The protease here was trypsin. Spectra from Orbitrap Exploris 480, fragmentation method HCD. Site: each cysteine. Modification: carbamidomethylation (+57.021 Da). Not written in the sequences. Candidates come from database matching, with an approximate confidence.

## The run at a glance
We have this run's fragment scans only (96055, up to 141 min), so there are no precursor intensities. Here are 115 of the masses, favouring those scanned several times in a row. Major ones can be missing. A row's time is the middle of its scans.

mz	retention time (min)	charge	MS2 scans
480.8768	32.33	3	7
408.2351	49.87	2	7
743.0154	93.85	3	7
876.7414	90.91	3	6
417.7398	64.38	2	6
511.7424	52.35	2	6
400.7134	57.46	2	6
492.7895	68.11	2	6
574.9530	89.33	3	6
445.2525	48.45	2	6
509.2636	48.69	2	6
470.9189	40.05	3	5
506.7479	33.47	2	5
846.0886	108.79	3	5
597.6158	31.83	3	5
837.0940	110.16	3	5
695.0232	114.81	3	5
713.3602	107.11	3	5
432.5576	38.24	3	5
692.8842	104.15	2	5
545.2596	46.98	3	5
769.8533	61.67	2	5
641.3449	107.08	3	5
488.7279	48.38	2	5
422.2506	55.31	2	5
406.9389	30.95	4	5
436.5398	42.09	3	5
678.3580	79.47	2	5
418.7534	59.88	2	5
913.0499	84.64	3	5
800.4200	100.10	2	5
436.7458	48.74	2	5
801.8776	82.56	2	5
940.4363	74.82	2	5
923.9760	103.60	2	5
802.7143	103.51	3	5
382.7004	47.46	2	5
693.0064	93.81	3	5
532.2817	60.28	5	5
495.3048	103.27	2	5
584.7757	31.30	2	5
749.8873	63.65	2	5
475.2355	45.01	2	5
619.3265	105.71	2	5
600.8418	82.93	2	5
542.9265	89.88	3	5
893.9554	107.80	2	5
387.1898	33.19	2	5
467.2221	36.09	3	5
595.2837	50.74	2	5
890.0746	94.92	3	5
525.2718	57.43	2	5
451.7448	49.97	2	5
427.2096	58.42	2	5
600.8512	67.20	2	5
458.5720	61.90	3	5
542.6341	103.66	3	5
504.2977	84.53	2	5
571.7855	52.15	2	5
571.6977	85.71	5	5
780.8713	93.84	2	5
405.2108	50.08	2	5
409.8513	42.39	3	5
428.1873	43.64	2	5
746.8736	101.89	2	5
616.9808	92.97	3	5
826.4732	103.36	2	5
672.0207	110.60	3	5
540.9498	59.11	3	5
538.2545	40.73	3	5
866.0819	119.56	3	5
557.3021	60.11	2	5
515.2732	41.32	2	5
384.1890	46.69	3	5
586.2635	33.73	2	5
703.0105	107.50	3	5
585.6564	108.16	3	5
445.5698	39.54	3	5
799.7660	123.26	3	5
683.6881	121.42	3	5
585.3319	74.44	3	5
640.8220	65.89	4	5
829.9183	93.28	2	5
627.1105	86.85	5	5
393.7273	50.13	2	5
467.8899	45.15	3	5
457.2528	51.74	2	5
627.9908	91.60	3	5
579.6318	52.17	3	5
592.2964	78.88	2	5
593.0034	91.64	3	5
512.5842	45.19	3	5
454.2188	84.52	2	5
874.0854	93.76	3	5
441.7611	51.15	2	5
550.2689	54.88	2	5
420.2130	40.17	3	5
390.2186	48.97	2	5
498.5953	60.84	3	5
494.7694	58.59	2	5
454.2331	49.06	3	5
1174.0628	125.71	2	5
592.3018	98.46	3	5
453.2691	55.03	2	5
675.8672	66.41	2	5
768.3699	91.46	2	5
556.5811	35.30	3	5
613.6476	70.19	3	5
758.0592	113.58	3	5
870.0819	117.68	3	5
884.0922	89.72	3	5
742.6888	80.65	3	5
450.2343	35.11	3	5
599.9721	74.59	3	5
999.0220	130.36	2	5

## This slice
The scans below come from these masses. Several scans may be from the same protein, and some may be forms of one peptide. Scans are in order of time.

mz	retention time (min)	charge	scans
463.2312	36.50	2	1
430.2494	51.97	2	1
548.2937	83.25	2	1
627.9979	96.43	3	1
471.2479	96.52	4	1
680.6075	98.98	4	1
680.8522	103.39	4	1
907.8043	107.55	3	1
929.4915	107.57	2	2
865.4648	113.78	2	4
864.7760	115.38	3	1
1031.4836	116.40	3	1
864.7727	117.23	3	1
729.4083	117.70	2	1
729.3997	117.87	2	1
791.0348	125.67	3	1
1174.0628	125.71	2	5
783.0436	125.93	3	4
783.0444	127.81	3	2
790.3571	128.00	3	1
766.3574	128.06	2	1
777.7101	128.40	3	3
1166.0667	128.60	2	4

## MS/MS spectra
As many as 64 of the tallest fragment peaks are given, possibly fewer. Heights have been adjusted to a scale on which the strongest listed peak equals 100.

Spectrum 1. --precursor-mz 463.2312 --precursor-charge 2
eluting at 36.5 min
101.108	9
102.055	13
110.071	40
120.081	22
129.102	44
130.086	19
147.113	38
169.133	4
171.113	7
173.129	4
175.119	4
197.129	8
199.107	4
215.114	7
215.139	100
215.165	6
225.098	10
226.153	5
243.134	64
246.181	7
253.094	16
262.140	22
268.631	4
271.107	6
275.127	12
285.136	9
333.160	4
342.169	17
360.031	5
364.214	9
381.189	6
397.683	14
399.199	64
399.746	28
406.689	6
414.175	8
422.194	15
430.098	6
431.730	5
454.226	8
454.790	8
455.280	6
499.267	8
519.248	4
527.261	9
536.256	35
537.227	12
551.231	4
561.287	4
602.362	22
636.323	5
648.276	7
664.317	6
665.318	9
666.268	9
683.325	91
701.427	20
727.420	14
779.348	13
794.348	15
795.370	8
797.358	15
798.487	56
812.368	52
What each peak is:
147.113 → y1 +K
262.140 → y2 +D
399.199 → y3 +H
536.256 → y4 +H
268.631 → y4^2+
683.325 → y5 +F
342.169 → y5^2+
812.368 → y6 +E
406.689 → y6^2+
243.134 → b2 +LE
527.261 → b4 +FH
664.317 → b5 +H
779.348 → b6 +D
129.102 → y1-18
130.086 → y1-17
381.189 → y3-18
665.318 → y5-18
333.160 → y5-18^2+
397.683 → y6-18^2+
215.139 → a2
499.267 → a4
636.323 → a5
454.226 → parent-18^2+
225.098 → HD-28 internal
253.094 → HD internal
275.127 → HH internal
285.136 → FH internal
414.175 → EFH internal
422.194 → FHH internal
101.108 → K immonium
102.055 → E immonium
110.071 → H immonium
120.081 → F immonium
Ranked matches:
#1 LEFHHDK (secure)

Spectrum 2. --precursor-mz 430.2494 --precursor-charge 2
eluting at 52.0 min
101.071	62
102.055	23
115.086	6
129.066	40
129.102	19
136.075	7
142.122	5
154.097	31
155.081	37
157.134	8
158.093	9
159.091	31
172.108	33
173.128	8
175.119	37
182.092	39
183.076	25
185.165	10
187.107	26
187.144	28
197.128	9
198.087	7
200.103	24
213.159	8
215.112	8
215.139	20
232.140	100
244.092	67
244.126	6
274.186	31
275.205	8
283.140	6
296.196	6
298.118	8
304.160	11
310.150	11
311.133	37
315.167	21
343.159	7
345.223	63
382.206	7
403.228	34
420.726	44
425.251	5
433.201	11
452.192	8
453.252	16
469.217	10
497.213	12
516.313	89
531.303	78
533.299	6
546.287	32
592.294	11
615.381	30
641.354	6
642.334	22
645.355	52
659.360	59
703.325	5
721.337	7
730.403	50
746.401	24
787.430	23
What each peak is: no ion series assigned
Ranked matches: no confident match

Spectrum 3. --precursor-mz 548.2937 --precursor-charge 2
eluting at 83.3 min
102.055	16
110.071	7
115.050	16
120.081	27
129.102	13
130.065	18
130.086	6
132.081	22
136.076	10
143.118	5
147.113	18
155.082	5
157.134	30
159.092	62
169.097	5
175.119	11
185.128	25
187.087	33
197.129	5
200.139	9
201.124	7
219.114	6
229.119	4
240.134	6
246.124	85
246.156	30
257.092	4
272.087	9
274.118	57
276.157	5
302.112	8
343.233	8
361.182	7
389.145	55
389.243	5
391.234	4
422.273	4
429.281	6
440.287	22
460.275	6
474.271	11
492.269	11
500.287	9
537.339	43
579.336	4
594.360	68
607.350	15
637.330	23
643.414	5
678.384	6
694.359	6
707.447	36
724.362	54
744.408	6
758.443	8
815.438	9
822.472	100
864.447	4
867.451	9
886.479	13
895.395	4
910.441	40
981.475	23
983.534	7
What each peak is:
147.113 → y1 +K
343.233 → y3 +PV
440.287 → y4 +P
537.339 → y5 +P
594.360 → y6 +G
707.447 → y7 +L
822.472 → y8 +D
274.118 → b2 +SW
389.145 → b3 +D
129.102 → y1-18
130.086 → y1-17
422.273 → y4-18
246.124 → a2
155.082 → GP internal
197.129 → PV internal
201.124 → DL-28 internal
229.119 → DL internal
302.112 → WD internal
391.234 → PPPV internal
159.092 → W immonium
Ranked matches:
#1 SWDLGPPPVK (secure)
Another precursor seems to contribute: IAWSYIDAR [z=2] - y1 175.119, b2 185.128, y2 246.156, y3 361.182, y5 637.330, y6 724.362, y7 910.441, y8 981.475

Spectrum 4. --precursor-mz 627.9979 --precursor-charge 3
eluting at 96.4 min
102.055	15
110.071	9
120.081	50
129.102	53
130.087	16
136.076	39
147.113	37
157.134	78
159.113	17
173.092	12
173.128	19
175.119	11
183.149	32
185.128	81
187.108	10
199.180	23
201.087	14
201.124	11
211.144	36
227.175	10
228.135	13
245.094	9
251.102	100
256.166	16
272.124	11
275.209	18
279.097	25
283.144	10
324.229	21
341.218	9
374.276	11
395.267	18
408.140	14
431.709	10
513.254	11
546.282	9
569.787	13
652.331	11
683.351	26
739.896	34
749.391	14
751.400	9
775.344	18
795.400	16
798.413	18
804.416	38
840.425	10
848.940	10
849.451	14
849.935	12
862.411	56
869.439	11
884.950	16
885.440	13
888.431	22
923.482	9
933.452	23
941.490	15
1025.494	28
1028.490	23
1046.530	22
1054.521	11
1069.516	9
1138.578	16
What each peak is:
147.113 → y1 +K
275.209 → y2 +K
374.276 → y3 +V
749.391 → y14^2+
884.950 → y17^2+ +AAE
185.128 → b2 +LA
256.166 → b3 +A
129.102 → y1-18
130.087 → y1-17
840.425 → y16-18^2+
157.134 → a2
941.490 → parent^2+
272.124 → AAE internal
102.055 → E immonium
Ranked matches:
#1 LAAEAGLSDLSLEDVVKK, carrying an aluminium ion in place of three protons (+23.958 Da) at an undetermined site (uncertain)

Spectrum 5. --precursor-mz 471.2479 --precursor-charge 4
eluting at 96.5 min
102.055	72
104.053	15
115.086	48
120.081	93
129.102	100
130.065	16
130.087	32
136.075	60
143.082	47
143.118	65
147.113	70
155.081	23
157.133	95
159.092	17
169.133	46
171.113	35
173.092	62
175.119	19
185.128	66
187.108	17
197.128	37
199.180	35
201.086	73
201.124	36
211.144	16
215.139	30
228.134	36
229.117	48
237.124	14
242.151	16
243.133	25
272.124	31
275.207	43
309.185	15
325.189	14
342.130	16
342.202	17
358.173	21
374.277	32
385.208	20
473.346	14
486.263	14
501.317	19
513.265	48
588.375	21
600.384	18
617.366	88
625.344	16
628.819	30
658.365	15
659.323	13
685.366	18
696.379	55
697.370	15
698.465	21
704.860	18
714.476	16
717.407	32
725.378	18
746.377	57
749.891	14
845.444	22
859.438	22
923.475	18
What each peak is:
147.113 → y1 +K
275.207 → y2 +K
374.277 → y3 +V
473.346 → y4 +V
588.375 → y5 +D
628.819 → y11^2+
685.366 → y12^2+ +L
185.128 → b2 +LA
385.208 → b4 +AE
513.265 → b6 +AG
129.102 → y1-18
130.087 → y1-17
704.860 → y13-18^2+
923.475 → b10-18
859.438 → b17-18^2+
157.133 → a2
242.151 → AGL internal
272.124 → AAE internal
102.055 → E immonium
Ranked matches:
#1 LAAEAGLSDLSLEDVVKK, carrying an aluminium ion in place of three protons (+23.958 Da) at an undetermined site (probable)

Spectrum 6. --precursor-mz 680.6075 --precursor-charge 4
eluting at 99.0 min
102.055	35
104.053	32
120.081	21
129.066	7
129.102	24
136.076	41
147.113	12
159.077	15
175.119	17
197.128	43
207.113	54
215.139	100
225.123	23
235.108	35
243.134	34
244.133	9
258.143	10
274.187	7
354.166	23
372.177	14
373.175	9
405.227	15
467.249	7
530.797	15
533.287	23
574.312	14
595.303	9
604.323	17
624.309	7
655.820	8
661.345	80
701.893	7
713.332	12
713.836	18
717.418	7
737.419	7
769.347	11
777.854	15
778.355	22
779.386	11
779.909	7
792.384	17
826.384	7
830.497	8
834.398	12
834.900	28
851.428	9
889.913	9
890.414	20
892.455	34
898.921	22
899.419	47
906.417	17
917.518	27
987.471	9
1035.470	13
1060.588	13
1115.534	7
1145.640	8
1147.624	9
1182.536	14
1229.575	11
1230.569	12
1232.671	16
What each peak is:
147.113 → y1 +K
717.418 → y6
830.497 → y7 +L
1145.640 → y10 +DLS
1232.671 → y11 +S
701.893 → y13^2+ +GL
235.108 → b2 +AY
129.102 → y1-18
1229.575 → b12-17
779.386 → b16-17^2+
1115.534 → b22-17^2+
207.113 → a2
258.143 → GLS internal
102.055 → E immonium
136.076 → Y immonium
1230.569 → b12-17 M+1
Ranked matches:
#1 AYVDNGNKLAAEAGLSDLSLEDVVKK (probable)
Another precursor seems to contribute: EIELEDKFENMGAQMVR [z=3] - y1 175.119, b2 243.134, y2 274.187, b3 372.177, y3 405.227, y4 533.287, y5 604.323, y6 661.345, y7 792.384, y9 1035.470, y10 1182.536

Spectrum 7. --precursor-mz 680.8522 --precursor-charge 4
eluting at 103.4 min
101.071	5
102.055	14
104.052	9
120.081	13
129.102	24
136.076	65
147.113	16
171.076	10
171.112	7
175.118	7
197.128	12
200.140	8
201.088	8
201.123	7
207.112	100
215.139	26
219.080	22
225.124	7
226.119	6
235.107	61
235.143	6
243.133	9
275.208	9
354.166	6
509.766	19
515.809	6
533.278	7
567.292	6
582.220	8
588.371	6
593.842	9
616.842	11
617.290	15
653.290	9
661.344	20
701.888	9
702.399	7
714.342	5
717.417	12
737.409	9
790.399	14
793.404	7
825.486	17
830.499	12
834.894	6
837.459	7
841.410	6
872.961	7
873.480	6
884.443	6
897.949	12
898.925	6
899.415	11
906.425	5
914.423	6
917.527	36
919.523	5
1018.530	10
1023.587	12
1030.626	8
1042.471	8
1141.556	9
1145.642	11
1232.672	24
Against scan 6, the neutral mass is about 0.98 Da heavier. Recurring here: that scan's b2, y1, y6, y7, y10, y11 and y13^2+.
What each peak is:
147.113 → y1 +K
275.208 → y2 +K
588.371 → y5 +DVV
717.417 → y6 +E
830.499 → y7 +L
917.527 → y8 +S
1030.626 → y9 +L
515.809 → y9^2+
1145.642 → y10 +D
1232.672 → y11 +S
616.842 → y11^2+
701.888 → y13^2+ +GL
737.409 → y14^2+ +A
837.459 → y16^2+ +AE
872.961 → y17^2+ +A
235.107 → b2 +AY
129.102 → y1-18
207.112 → a2
171.112 → GL internal
201.088 → AE internal
201.123 → LS internal
215.139 → LE-28 internal
225.124 → LE-18 internal
243.133 → LE internal
102.055 → E immonium
136.076 → Y immonium
Ranked matches:
#1 AYVDN[+0.9840]GNKLAAEAGLSDLSLEDVVKK (favoured)
#2 AYVDNGN[+0.9840]KLAAEAGLSDLSLEDVVKK (outside chance)
Too few site-determining ions to place the modification firmly.

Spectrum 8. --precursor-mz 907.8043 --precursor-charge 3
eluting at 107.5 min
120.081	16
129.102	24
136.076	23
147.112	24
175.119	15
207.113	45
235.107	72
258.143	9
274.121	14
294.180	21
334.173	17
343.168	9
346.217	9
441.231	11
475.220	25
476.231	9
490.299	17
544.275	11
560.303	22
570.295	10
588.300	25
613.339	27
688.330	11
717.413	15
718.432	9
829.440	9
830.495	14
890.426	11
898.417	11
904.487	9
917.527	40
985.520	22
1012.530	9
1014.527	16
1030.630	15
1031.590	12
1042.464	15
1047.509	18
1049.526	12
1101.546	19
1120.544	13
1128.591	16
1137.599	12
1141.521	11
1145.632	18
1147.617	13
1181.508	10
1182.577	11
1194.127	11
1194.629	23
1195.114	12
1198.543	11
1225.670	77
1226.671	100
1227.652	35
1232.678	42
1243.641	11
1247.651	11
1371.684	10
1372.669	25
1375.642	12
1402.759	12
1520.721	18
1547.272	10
What each peak is:
147.112 → y1 +K
717.413 → y6
830.495 → y7 +L
917.527 → y8 +S
1030.630 → y9 +L
1145.632 → y10 +D
1232.678 → y11 +S
1402.759 → y13 +GL
1194.127 → y23^2+
1243.641 → y24^2+ +V
829.440 → y24^3+
235.107 → b2 +AY
334.173 → b3 +V
1047.509 → b10
1375.642 → b14
688.330 → b14^2+
129.102 → y1-18
207.113 → a2
258.143 → GLS internal
136.076 → Y immonium
1194.629 → y23^2+ M+1
Ranked matches:
#1 AYVDN[+0.9840]GNKLAAEAGLSDLSLEDVVKK isolated at M+1 (favoured)
#2 AYVDNGN[+0.9840]KLAAEAGLSDLSLEDVVKK isolated at M+1 (outside chance)

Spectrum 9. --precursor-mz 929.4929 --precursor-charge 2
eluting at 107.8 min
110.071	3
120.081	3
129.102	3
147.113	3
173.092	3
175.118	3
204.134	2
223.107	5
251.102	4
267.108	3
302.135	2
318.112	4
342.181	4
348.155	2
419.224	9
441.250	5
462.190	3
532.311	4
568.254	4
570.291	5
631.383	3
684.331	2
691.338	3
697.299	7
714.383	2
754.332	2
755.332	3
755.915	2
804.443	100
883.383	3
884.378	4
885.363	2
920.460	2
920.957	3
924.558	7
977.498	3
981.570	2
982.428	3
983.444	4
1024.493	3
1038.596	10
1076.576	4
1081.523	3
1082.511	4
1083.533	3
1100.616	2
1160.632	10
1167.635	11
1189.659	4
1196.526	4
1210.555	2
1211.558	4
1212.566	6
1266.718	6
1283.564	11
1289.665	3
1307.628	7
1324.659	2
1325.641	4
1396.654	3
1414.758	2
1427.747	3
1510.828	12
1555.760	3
What each peak is:
147.113 → y1 +K
204.134 → y2 +G
419.224 → y5 +GGT
532.311 → y6 +I
631.383 → y7 +V
924.558 → y10 +PPV
981.570 → y11 +G
1038.596 → y12 +G
1167.635 → y13 +E
1266.718 → y14 +V
1510.828 → y16 +PF
755.915 → y16^2+
804.443 → y17^2+ +P
251.102 → b2 +SY
348.155 → b3 +P
691.338 → b6 +PFV
129.102 → y1-18
223.107 → a2
342.181 → PPF internal
441.250 → PPFV internal
570.291 → PPFVE internal
120.081 → F immonium
Ranked matches:
#1 SYPPFVEGGPPVVIGGTGK (secure)

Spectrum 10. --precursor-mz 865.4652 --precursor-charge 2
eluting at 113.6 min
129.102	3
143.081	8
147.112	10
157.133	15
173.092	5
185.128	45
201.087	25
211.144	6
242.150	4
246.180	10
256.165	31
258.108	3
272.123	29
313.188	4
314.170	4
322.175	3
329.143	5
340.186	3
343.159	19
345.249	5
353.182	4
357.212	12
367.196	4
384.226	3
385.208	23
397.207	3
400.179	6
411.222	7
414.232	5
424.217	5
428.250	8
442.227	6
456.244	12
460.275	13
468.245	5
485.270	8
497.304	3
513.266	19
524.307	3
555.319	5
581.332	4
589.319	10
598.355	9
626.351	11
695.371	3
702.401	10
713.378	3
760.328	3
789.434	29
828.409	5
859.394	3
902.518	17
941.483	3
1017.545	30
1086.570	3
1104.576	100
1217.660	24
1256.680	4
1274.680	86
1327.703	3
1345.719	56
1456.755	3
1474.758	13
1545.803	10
Compared with scan 5, the neutral mass is about 152.05 Da lighter. Shared peaks include that scan's b2, b4, b6 and y1.
What each peak is:
147.112 → y1 +K
246.180 → y2 +V
345.249 → y3 +V
460.275 → y4 +D
589.319 → y5 +E
702.401 → y6 +L
789.434 → y7 +S
902.518 → y8 +L
1017.545 → y9 +D
1104.576 → y10 +S
1217.660 → y11 +L
1274.680 → y12 +G
1345.719 → y13 +A
1474.758 → y14 +E
1545.803 → y15 +A
185.128 → b2 +LA
256.165 → b3 +A
385.208 → b4 +E
456.244 → b5 +A
513.266 → b6 +G
626.351 → b7 +L
713.378 → b8 +S
828.409 → b9 +D
129.102 → y1-18
1086.570 → y10-18
1256.680 → y12-18
1327.703 → y13-18
1456.755 → y14-18
367.196 → b4-18
695.371 → b8-18
157.133 → a2
357.212 → a4
428.250 → a5
485.270 → a6
598.355 → a7
143.081 → AA internal
173.092 → AE-28 internal
201.087 → AE internal
242.150 → AGL internal
258.108 → EAG internal
272.123 → AAE internal
314.170 → DVV internal
329.143 → AEAG internal
343.159 → AAEA internal
Ranked matches:
#1 LAAEAGLSDLSLEDVVK (secure)

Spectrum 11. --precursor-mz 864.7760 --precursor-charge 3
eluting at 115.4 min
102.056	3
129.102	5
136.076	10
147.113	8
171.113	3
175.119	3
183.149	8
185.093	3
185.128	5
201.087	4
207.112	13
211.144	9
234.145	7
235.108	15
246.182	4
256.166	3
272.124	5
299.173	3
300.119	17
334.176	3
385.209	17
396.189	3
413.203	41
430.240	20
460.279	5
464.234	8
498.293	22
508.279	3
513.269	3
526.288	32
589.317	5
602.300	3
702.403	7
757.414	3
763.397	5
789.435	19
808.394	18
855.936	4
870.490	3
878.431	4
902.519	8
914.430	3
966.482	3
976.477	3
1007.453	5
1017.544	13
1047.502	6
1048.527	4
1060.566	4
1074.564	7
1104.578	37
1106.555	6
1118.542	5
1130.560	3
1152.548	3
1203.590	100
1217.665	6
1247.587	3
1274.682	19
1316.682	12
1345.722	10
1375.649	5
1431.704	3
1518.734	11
Compared with scan 10, the neutral mass is about 862.39 Da heavier. Shared peaks include scan 10's y6, y7, y8, y9, y10, y11, y12 and y13. Moved by the same mass: scan 10's b2 to 1047.502 (b10 here), b3 to 1118.542 (b11 here), b4 to 1247.587 (b12 here), b6 to 1375.649 (b14 here).
What each peak is:
147.113 → y1 +K
246.182 → y2 +V
460.279 → y4 +DV
589.317 → y5 +E
702.403 → y6 +L
789.435 → y7 +S
902.519 → y8 +L
1017.544 → y9 +D
1104.578 → y10 +S
1217.665 → y11 +L
1274.682 → y12 +G
1345.722 → y13 +A
235.108 → b2 +AY
334.176 → b3 +V
976.477 → b9
1047.502 → b10 +A
1118.542 → b11 +A
1247.587 → b12 +E
1375.649 → b14 +AG
129.102 → y1-18
207.112 → a2
256.166 → LAA internal
272.124 → AAE internal
385.209 → LAAE internal
102.056 → E immonium
136.076 → Y immonium
Ranked matches:
#1 AYVDN[+0.9840]GNKLAAEAGLSDLSLEDVVK (favoured)
#2 AYVDNGN[+0.9840]KLAAEAGLSDLSLEDVVK (outside chance)
Too few site-determining ions to place the modification firmly.

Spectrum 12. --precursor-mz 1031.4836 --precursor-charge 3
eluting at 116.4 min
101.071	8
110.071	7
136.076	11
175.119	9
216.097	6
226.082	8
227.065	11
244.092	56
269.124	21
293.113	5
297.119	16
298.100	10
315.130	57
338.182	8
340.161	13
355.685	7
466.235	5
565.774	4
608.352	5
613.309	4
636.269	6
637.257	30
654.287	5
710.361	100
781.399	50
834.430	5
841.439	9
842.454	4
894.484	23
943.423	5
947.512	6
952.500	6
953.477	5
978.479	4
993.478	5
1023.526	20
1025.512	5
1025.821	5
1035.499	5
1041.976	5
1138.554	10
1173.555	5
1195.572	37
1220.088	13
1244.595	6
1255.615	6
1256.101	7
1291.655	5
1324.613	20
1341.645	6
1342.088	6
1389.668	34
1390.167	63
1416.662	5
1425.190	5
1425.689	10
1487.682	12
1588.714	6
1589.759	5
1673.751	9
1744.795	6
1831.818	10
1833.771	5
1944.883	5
What each peak is:
175.119 → y1 +R
338.182 → y2 +Y
466.235 → y3 +Q
613.309 → y4 +F
710.361 → y5 +P
355.685 → y5^2+
781.399 → y6 +A
894.484 → y7 +L
1023.526 → y8 +E
1138.554 → y9 +D
1195.572 → y10 +G
1324.613 → y11 +E
1487.682 → y12 +Y
1673.751 → y14 +GE
1744.795 → y15 +A
1831.818 → y16 +S
1944.883 → y17 +L
1220.088 → y21^2+
1255.615 → y22^2+ +A
1389.668 → y25^2+ +PGN
1425.190 → y26^2+ +A
244.092 → b2 +QD
315.130 → b3 +A
654.287 → b7
1416.662 → y26-17^2+
226.082 → b2-18
227.065 → b2-17
297.119 → b3-18
298.100 → b3-17
636.269 → b7-18
637.257 → b7-17
993.478 → b10-18
565.774 → b11-18^2+
1244.595 → b12-17
101.071 → a1
216.097 → a2
1025.821 → parent-17^3+
269.124 → PGN internal
293.113 → EY internal
340.161 → APGN internal
608.352 → PFLHL internal
110.071 → H immonium
136.076 → Y immonium
1390.167 → y25^2+ M+1
1425.689 → y26^2+ M+1
Ranked matches:
#1 QDAPGNAPFLHLSAGEYEGDELAPFQYR (secure)

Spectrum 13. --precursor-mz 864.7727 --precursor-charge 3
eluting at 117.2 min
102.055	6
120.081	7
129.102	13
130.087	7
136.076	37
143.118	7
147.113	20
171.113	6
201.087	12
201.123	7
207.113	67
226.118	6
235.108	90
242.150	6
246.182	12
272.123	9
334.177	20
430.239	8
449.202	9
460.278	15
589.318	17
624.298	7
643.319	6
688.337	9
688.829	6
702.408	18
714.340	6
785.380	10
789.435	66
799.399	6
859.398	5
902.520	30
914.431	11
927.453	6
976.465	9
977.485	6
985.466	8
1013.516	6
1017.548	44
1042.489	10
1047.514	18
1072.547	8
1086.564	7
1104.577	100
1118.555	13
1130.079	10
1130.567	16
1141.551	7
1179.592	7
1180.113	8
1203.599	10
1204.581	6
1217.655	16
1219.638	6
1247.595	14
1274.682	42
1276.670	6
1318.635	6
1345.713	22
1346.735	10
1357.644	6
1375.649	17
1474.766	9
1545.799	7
Against scan 10, this peptide measures about 862.38 Da heavier. The peaks in common include that scan's y8, y9, y10, y11, y12, y13, y14 and y15. Shifted by that mass: that scan's b2 to 1047.514 (b10 here), b3 to 1118.555 (b11 here), b4 to 1247.595 (b12 here), b5 to 1318.635 (b13 here), b6 to 1375.649 (b14 here).
What each peak is:
147.113 → y1 +K
246.182 → y2 +V
460.278 → y4 +DV
589.318 → y5 +E
702.408 → y6 +L
789.435 → y7 +S
902.520 → y8 +L
1017.548 → y9 +D
1104.577 → y10 +S
1217.655 → y11 +L
1274.682 → y12 +G
1345.713 → y13 +A
1474.766 → y14 +E
1545.799 → y15 +A
1072.547 → y21^2+
1130.079 → y22^2+ +D
1179.592 → y23^2+ +V
235.108 → b2 +AY
334.177 → b3 +V
449.202 → b4 +D
976.465 → b9
1047.514 → b10 +A
1118.555 → b11 +A
1247.595 → b12 +E
624.298 → b12^2+
1318.635 → b13 +A
1375.649 → b14 +G
688.337 → b14^2+
129.102 → y1-18
130.087 → y1-17
1086.564 → y10-18
1357.644 → b14-18
207.113 → a2
143.118 → GL-28 internal
171.113 → GL internal
201.087 → AE internal
201.123 → LS internal
242.150 → AGL internal
272.123 → AAE internal
102.055 → E immonium
136.076 → Y immonium
Ranked matches:
#1 AYVDN[+0.9840]GNKLAAEAGLSDLSLEDVVK (favoured)
#2 AYVDNGN[+0.9840]KLAAEAGLSDLSLEDVVK (outside chance)
Too few site-determining ions to place the modification firmly.

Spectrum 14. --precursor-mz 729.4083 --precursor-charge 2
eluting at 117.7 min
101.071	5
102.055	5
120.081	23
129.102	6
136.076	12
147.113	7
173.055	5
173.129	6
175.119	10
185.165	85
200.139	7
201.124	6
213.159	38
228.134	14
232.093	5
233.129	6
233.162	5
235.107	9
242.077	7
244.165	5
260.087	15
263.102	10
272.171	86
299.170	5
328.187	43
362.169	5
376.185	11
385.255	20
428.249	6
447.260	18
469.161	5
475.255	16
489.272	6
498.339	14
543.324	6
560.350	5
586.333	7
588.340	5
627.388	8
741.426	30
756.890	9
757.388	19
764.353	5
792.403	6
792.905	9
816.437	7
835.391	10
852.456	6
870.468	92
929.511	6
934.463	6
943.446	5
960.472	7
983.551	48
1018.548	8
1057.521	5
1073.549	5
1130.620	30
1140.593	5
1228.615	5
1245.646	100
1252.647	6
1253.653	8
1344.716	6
What each peak is:
175.119 → y1 +R
272.171 → y2 +P
385.255 → y3 +I
498.339 → y4 +L
627.388 → y5 +E
741.426 → y6 +N
870.468 → y7 +E
983.551 → y8 +I
1130.620 → y9 +F
1245.646 → y10 +D
1344.716 → y11 +V
213.159 → b2 +LV
328.187 → b3 +D
475.255 → b4 +F
588.340 → b5 +I
960.472 → b8 +ENE
1073.549 → b9 +L
852.456 → y7-18
1228.615 → y10-17
943.446 → b8-17
185.165 → a2
447.260 → a4
235.107 → DF-28 internal
263.102 → DF internal
362.169 → VDF internal
376.185 → DFI internal
102.055 → E immonium
120.081 → F immonium
Ranked matches:
#1 LVDFIENELIPR (probable)
Another precursor seems to contribute: IPIYEPGLEQLVAENTSTGR [z=3] - y7 764.353, y8 835.391, y9 934.463, b10 1140.593

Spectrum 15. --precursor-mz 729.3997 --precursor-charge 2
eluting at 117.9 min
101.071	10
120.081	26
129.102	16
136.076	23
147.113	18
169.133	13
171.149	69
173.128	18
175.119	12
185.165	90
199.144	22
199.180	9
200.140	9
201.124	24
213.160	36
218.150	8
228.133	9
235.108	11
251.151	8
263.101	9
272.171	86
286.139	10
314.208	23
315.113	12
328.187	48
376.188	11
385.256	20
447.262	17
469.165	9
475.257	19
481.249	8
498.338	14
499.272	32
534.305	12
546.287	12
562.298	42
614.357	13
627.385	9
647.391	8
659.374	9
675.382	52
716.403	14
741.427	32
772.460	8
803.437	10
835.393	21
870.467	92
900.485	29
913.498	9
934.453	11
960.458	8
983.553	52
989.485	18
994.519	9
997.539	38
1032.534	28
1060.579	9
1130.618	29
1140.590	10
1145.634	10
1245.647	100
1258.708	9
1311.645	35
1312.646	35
The same precursor as scan 14 and at about the same time. Recurring here: scan 14's y3, y4, y5, y6, y7, y8, y9 and y10.
What each peak is:
175.119 → y1 +R
272.171 → y2 +P
385.256 → y3 +I
498.338 → y4 +L
627.385 → y5 +E
741.427 → y6 +N
870.467 → y7 +E
983.553 → y8 +I
1130.618 → y9 +F
1245.647 → y10 +D
213.160 → b2 +LV
328.187 → b3 +D
475.257 → b4 +F
960.458 → b8
185.165 → a2
447.262 → a4
235.108 → DF-28 internal
263.101 → DF internal
376.188 → DFI internal
120.081 → F immonium
Ranked matches:
#1 LVDFIENELIPR (secure)

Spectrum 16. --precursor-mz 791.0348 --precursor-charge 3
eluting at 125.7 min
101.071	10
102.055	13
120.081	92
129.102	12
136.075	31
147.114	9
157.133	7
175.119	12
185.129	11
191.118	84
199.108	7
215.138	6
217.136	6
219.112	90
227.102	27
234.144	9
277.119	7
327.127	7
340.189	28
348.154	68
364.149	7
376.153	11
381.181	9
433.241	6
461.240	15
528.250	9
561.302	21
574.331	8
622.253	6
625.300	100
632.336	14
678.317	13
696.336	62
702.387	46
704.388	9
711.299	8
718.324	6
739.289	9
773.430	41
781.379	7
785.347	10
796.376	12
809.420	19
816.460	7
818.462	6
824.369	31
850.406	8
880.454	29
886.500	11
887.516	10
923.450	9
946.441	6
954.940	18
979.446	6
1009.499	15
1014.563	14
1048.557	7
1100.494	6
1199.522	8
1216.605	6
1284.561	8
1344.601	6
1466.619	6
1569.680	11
What each peak is:
147.114 → y1 +K
234.144 → y2 +S
381.181 → y3 +M[+15.9949]
528.250 → y4 +F
625.300 → y5 +P
696.336 → y6 +A
809.420 → y7 +L
880.454 → y8 +A
1009.499 → y9 +E
718.324 → y18^3+
219.112 → b2 +AF
348.154 → b3 +E
461.240 → b4 +L
711.299 → b6 +PE[+23.9581]
824.369 → b7 +L
1199.522 → b10 +PYD
129.102 → y1-18
364.149 → y3-17
561.302 → y5-64
632.336 → y6-64
678.317 → y6-18
816.460 → y8-64
191.118 → a2
433.241 → a4
796.376 → a7
785.347 → parent-17^3+
157.133 → AL-28 internal
185.129 → AL internal
277.119 → FE internal
739.289 → PE[+23.9581]LPYD internal
102.055 → E immonium
120.081 → F immonium
136.075 → Y immonium
Ranked matches:
#1 AFELPELPYDYEALAPFM[+15.9949]SK with an aluminium ion in place of three protons (+23.958 Da); the site is not settled (probable)

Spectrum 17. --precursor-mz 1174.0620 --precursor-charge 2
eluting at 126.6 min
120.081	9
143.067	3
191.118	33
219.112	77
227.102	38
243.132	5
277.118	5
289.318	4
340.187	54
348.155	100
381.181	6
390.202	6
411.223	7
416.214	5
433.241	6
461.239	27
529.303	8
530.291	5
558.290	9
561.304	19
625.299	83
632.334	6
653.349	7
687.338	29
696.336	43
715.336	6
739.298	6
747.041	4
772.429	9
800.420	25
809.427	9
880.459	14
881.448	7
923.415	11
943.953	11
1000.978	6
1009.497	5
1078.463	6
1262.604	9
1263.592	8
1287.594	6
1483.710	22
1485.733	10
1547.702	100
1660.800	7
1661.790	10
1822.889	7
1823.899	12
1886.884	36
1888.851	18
Against scan 16, this peptide measures about 23.97 Da lighter. Recurring here: scan 16's b3, b4, y3, y5, y6, y7, y8 and y9. Shifted by that mass: scan 16's b6 to 687.338.
What each peak is:
381.181 → y3 +M[+15.9949]SK
625.299 → y5 +PF
696.336 → y6 +A
809.427 → y7 +L
880.459 → y8 +A
1009.497 → y9 +E
1287.594 → y11 +DY
1547.702 → y13 +PY
1660.800 → y14 +L
1886.884 → y16 +PE
943.953 → y16^2+
219.112 → b2 +AF
348.155 → b3 +E
461.239 → b4 +L
558.290 → b5 +P
687.338 → b6 +E
800.420 → b7 +L
561.304 → y5-64
1483.710 → y13-64
1822.889 → y16-64
191.118 → a2
433.241 → a4
227.102 → PE internal
243.132 → EL internal
277.118 → FE internal
340.187 → ELP internal
390.202 → FEL internal
120.081 → F immonium
1661.790 → y14 M+1
1823.899 → y16-64 M+1
Ranked matches:
#1 AFELPELPYDYEALAPFM[+15.9949]SK (secure)

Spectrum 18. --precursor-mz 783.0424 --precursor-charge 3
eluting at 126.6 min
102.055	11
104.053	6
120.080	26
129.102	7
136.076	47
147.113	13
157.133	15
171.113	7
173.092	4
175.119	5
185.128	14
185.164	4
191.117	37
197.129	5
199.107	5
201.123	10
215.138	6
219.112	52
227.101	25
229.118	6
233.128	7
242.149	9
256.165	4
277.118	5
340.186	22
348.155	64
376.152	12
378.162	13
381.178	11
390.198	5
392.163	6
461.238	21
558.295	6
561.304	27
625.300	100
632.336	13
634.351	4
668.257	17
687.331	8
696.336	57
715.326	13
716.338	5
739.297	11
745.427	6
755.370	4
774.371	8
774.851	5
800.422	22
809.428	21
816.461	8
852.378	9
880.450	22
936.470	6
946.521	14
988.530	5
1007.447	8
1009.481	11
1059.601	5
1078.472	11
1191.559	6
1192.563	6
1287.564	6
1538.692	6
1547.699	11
The same neutral mass as scan 17, at another charge and at about the same time. Recurring here: scan 17's b6, b7, y3, y5, y6, y7, y8 and y13.
What each peak is:
147.113 → y1 +K
381.178 → y3 +M[+15.9949]S
625.300 → y5 +PF
696.336 → y6 +A
809.428 → y7 +L
880.450 → y8 +A
1547.699 → y13
774.371 → y13^2+
219.112 → b2 +AF
348.155 → b3 +E
461.238 → b4 +L
558.295 → b5 +P
687.331 → b6 +E
800.422 → b7 +L
1538.692 → b13
129.102 → y1-18
561.304 → y5-64
632.336 → y6-64
745.427 → y7-64
816.461 → y8-64
191.117 → a2
157.133 → AL-28 internal
185.128 → AL internal
199.107 → PE-28 internal
227.101 → PE internal
256.165 → ALA internal
277.118 → FE internal
340.186 → ELP internal
376.152 → PYD internal
392.163 → PFM[+15.9949] internal
668.257 → PYDYE internal
715.326 → PELPYD internal
102.055 → E immonium
104.053 → M immonium
120.080 → F immonium
136.076 → Y immonium
Ranked matches:
#1 AFELPELPYDYEALAPFM[+15.9949]SK (secure)

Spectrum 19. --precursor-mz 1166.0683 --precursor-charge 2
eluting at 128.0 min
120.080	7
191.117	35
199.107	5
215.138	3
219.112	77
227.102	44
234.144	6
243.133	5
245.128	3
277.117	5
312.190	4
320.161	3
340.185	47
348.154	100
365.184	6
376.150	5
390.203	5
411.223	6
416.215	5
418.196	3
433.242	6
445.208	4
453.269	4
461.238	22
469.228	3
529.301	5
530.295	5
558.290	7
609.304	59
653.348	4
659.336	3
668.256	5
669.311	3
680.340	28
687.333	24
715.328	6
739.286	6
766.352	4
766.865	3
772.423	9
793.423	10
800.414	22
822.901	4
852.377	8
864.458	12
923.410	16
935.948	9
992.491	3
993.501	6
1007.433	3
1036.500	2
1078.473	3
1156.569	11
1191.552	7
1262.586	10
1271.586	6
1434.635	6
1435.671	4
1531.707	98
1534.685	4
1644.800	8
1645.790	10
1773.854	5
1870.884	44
Relative to scan 18, the neutral mass is about 15.98 Da lighter. Recurring here: that scan's b2, b3, b4, b5, b6 and b7. Shifted by that mass: scan 18's y5 to 609.304, y6 to 680.340, y8 to 864.458, y13 to 1531.707.
What each peak is:
234.144 → y2 +SK
365.184 → y3 +M
609.304 → y5 +PF
680.340 → y6 +A
793.423 → y7 +L
864.458 → y8 +A
993.501 → y9 +E
1156.569 → y10 +Y
1271.586 → y11 +D
1531.707 → y13 +PY
766.352 → y13^2+
1644.800 → y14 +L
822.901 → y14^2+
1870.884 → y16 +PE
935.948 → y16^2+
992.491 → y17^2+ +L
219.112 → b2 +AF
348.154 → b3 +E
461.238 → b4 +L
558.290 → b5 +P
687.333 → b6 +E
800.414 → b7 +L
191.117 → a2
320.161 → a3
433.242 → a4
530.295 → a5
659.336 → a6
772.423 → a7
199.107 → PE-28 internal
215.138 → EL-28 internal
227.102 → PE internal
243.133 → EL internal
245.128 → PF internal
277.117 → FE internal
340.185 → ELP internal
376.150 → PYD internal
390.203 → FEL internal
453.269 → LPEL internal
469.228 → ELPE internal
668.256 → PYDYE internal
715.328 → PELPYD internal
739.286 → PYDYEA internal
120.080 → F immonium
1645.790 → y14 M+1
Ranked matches:
#1 AFELPELPYDYEALAPFMSK (secure)

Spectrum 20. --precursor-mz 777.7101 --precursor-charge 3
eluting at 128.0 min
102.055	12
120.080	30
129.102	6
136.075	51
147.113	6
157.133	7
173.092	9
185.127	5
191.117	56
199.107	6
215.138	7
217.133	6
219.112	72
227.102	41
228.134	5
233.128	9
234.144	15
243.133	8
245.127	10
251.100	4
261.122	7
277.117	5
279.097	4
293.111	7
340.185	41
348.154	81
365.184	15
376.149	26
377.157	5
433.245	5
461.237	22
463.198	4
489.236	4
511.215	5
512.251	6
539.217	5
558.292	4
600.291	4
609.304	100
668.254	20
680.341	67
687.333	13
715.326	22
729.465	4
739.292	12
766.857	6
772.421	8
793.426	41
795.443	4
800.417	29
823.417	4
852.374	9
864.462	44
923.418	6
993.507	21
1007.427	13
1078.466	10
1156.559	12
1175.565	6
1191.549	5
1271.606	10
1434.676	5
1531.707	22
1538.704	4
Same neutral mass as scan 19, at another charge and at about the same time. Recurring here: scan 19's y5, y6, y7, y8, y9, y10, y11 and y13.
What each peak is:
147.113 → y1 +K
234.144 → y2 +S
365.184 → y3 +M
512.251 → y4 +F
609.304 → y5 +P
680.341 → y6 +A
793.426 → y7 +L
864.462 → y8 +A
993.507 → y9 +E
1156.559 → y10 +Y
1271.606 → y11 +D
1531.707 → y13 +PY
219.112 → b2 +AF
348.154 → b3 +E
461.237 → b4 +L
558.292 → b5 +P
687.333 → b6 +E
800.417 → b7 +L
1175.565 → b10 +PYD
1538.704 → b13 +YEA
129.102 → y1-18
191.117 → a2
433.245 → a4
772.421 → a7
157.133 → AL-28 internal
185.127 → AL internal
199.107 → PE-28 internal
215.138 → EL-28 internal
217.133 → PF-28 internal
227.102 → PE internal
233.128 → PY-28 internal
243.133 → EL internal
245.127 → PF internal
251.100 → YD-28 internal
261.122 → PY internal
277.117 → FE internal
279.097 → YD internal
293.111 → YE internal
340.185 → ELP internal
376.149 → PYD internal
463.198 → PFMS internal
489.236 → LPYD internal
668.254 → PYDYE internal
715.326 → PELPYD internal
739.292 → PYDYEA internal
102.055 → E immonium
120.080 → F immonium
136.075 → Y immonium
Ranked matches:
#1 AFELPELPYDYEALAPFMSK (secure)

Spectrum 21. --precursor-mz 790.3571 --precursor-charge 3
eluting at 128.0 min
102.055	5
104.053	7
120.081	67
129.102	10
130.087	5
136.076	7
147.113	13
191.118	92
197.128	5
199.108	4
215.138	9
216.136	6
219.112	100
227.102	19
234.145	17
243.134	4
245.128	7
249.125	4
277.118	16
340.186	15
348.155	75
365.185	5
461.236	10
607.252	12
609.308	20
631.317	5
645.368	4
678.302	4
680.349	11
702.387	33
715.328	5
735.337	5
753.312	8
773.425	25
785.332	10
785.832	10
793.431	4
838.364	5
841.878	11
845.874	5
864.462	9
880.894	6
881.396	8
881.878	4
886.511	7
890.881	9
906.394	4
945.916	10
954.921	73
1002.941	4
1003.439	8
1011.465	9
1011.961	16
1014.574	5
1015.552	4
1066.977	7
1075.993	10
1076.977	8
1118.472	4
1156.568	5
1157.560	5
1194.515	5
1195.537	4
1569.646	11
Compared with scan 19, the neutral mass is about 37.93 Da heavier. Recurring here: scan 19's b4, y2, y3, y5, y6, y7, y8 and y10. Shifted by that mass, divided by the ion's charge: scan 19's y13 to 1569.646, y13^2+ to 785.332, y14^2+ to 841.878, y16^2+ to 954.921, y17^2+ to 1011.465.
What each peak is:
147.113 → y1 +K
234.145 → y2 +S
365.185 → y3 +M
609.308 → y5 +PF
680.349 → y6 +A
793.431 → y7 +L
864.462 → y8 +A
1156.568 → y10 +YE
1569.646 → y13 +PYD[+37.9469]
785.332 → y13^2+
841.878 → y14^2+ +L
906.394 → y15^2+ +E
954.921 → y16^2+ +P
1011.465 → y17^2+ +L
1075.993 → y18^2+ +E
219.112 → b2 +AF
348.155 → b3 +E
461.236 → b4 +L
129.102 → y1-18
130.087 → y1-17
216.136 → y2-18
945.916 → y16-18^2+
1002.941 → y17-17^2+
1066.977 → y18-18^2+
191.118 → a2
199.108 → PE-28 internal
215.138 → EL-28 internal
227.102 → PE internal
243.134 → EL internal
245.128 → PF internal
249.125 → FE-28 internal
277.118 → FE internal
340.186 → ELP internal
102.055 → E immonium
104.053 → M immonium
120.081 → F immonium
136.076 → Y immonium
785.832 → y13^2+ M+1
1003.439 → y17-17^2+ M+1
1011.961 → y17^2+ M+1
Ranked matches:
#1 AFELPELPYDYEALAPFMSK and a calcium ion in place of two protons (+37.947 Da), position not fixed by the fragments (probable)

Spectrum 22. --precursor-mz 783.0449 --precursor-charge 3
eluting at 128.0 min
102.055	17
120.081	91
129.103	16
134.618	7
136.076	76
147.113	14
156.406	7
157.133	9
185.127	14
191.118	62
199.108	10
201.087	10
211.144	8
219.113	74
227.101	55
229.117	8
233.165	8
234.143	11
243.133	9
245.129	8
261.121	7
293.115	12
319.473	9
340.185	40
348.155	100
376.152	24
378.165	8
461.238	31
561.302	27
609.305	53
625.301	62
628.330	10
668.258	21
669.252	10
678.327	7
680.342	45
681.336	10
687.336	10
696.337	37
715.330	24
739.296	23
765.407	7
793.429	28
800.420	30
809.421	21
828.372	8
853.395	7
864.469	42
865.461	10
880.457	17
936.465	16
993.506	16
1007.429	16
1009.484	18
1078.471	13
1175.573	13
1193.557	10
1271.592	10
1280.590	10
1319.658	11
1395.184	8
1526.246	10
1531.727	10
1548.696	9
The same neutral mass as scan 17, in a different charge state. Recurring here: that scan's b3, b4, b6, b7, y5, y6, y7 and y8.
What each peak is:
147.113 → y1 +K
234.143 → y2 +S
625.301 → y5 +PFM[+15.9949]
696.337 → y6 +A
809.421 → y7 +L
880.457 → y8 +A
219.113 → b2 +AF
348.155 → b3 +E
461.238 → b4 +L
687.336 → b6 +PE
800.420 → b7 +L
129.103 → y1-18
561.302 → y5-64
678.327 → y6-18
191.118 → a2
157.133 → AL-28 internal
185.127 → AL internal
199.108 → PE-28 internal
201.087 → EA internal
211.144 → LP internal
227.101 → PE internal
243.133 → EL internal
245.129 → PF internal
261.121 → PY internal
293.115 → YE internal
340.185 → ELP internal
376.152 → PYD internal
668.258 → PYDYE internal
715.330 → PELPYD internal
739.296 → PYDYEA internal
102.055 → E immonium
120.081 → F immonium
136.076 → Y immonium
Ranked matches:
#1 AFELPELPYDYEALAPFM[+15.9949]SK (secure)

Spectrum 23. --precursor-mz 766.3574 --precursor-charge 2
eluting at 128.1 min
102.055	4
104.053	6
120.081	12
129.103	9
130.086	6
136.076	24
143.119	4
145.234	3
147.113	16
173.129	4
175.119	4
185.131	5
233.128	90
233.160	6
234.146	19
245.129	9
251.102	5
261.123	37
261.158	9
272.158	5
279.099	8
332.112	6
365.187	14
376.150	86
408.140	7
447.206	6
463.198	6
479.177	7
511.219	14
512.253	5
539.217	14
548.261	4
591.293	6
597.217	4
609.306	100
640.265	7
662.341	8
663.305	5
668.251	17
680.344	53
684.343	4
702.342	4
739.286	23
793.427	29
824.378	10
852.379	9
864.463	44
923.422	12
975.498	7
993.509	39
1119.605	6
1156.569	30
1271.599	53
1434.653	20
Compared with scan 20, the neutral mass is about 799.41 Da lighter. Recurring here: scan 20's y4, y5, y6, y7, y8, y9, y10 and y11. Shifted by that mass: that scan's b10 to 376.150 (b3 here), b13 to 739.286 (b6 here).
What each peak is:
147.113 → y1 +K
234.146 → y2 +S
365.187 → y3 +M
512.253 → y4 +F
609.306 → y5 +P
680.344 → y6 +A
793.427 → y7 +L
864.463 → y8 +A
993.509 → y9 +E
1156.569 → y10 +Y
1271.599 → y11 +D
1434.653 → y12 +Y
261.123 → b2 +PY
376.150 → b3 +D
539.217 → b4 +Y
668.251 → b5 +E
739.286 → b6 +A
852.379 → b7 +L
923.422 → b8 +A
129.103 → y1-18
130.086 → y1-17
591.293 → y5-18
662.341 → y6-18
975.498 → y9-18
233.128 → a2
511.219 → a4
640.265 → a5
824.378 → a7
245.129 → PF internal
251.102 → YD-28 internal
279.099 → YD internal
408.140 → DYE internal
447.206 → APFM internal
463.198 → PFMS internal
479.177 → DYEA internal
102.055 → E immonium
104.053 → M immonium
120.081 → F immonium
136.076 → Y immonium
Ranked matches:
#1 PYDYEALAPFMSK (secure)

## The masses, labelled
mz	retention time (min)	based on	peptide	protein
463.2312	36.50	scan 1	LEFHHDK	sodA
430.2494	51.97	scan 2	unknown	-
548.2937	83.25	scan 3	SWDLGPPPVK	iroE
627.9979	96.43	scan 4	LAAEAGLSDLSLEDVVKK plus an aluminium ion in place of three protons (+23.958 Da), site not determined (only a guess)	sodA, if the peptide is right
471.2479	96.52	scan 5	LAAEAGLSDLSLEDVVKK, carrying an aluminium ion in place of three protons (+23.958 Da) at an undetermined site	sodA
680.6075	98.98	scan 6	AYVDNGNKLAAEAGLSDLSLEDVVKK	sodA
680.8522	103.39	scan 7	AYVDN[+0.9840]GNKLAAEAGLSDLSLEDVVKK (site uncertain)	sodA
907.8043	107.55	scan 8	AYVDN[+0.9840]GNKLAAEAGLSDLSLEDVVKK isolated at M+1 (uncertain)	sodA
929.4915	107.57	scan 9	SYPPFVEGGPPVVIGGTGK	iroE
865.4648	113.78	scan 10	LAAEAGLSDLSLEDVVK	sodA
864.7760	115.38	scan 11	AYVDN[+0.9840]GNKLAAEAGLSDLSLEDVVK (site uncertain)	sodA
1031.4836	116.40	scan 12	QDAPGNAPFLHLSAGEYEGDELAPFQYR	iroE
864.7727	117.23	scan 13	AYVDN[+0.9840]GNKLAAEAGLSDLSLEDVVK (site uncertain)	sodA
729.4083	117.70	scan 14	LVDFIENELIPR	iroE
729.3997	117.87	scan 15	LVDFIENELIPR	iroE
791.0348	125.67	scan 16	AFELPELPYDYEALAPFM[+15.9949]SK with an aluminium ion in place of three protons (+23.958 Da); the site is not settled	sodA
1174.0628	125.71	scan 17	AFELPELPYDYEALAPFM[+15.9949]SK	sodA
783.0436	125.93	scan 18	AFELPELPYDYEALAPFM[+15.9949]SK	sodA
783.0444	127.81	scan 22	AFELPELPYDYEALAPFM[+15.9949]SK	sodA
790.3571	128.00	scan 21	AFELPELPYDYEALAPFMSK, carrying a calcium ion in place of two protons (+37.947 Da) at an undetermined site	sodA
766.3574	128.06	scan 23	PYDYEALAPFMSK	sodA
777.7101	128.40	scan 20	AFELPELPYDYEALAPFMSK	sodA
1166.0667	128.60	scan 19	AFELPELPYDYEALAPFMSK	sodA

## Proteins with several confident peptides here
- Scans 1, 5, 6, 7, 8, 10, 11, 13, 16, 17, 18, 19, 20, 21, 22 and 23: 7 peptides of Superoxide dismutase (sodA, Q1MJM3, Rhizobium johnstonii). These scans cover residues 2-21, 24-30 and 34-59 of its 200 residues. Scan 4 may belong here too.
- Scans 3, 9, 12, 14 and 15: 4 peptides of Esterase involved in siderophore processing (iroE, Q1M7I2, Rhizobium johnstonii). These scans cover residues 115-155 and 215-242 of its 312 residues.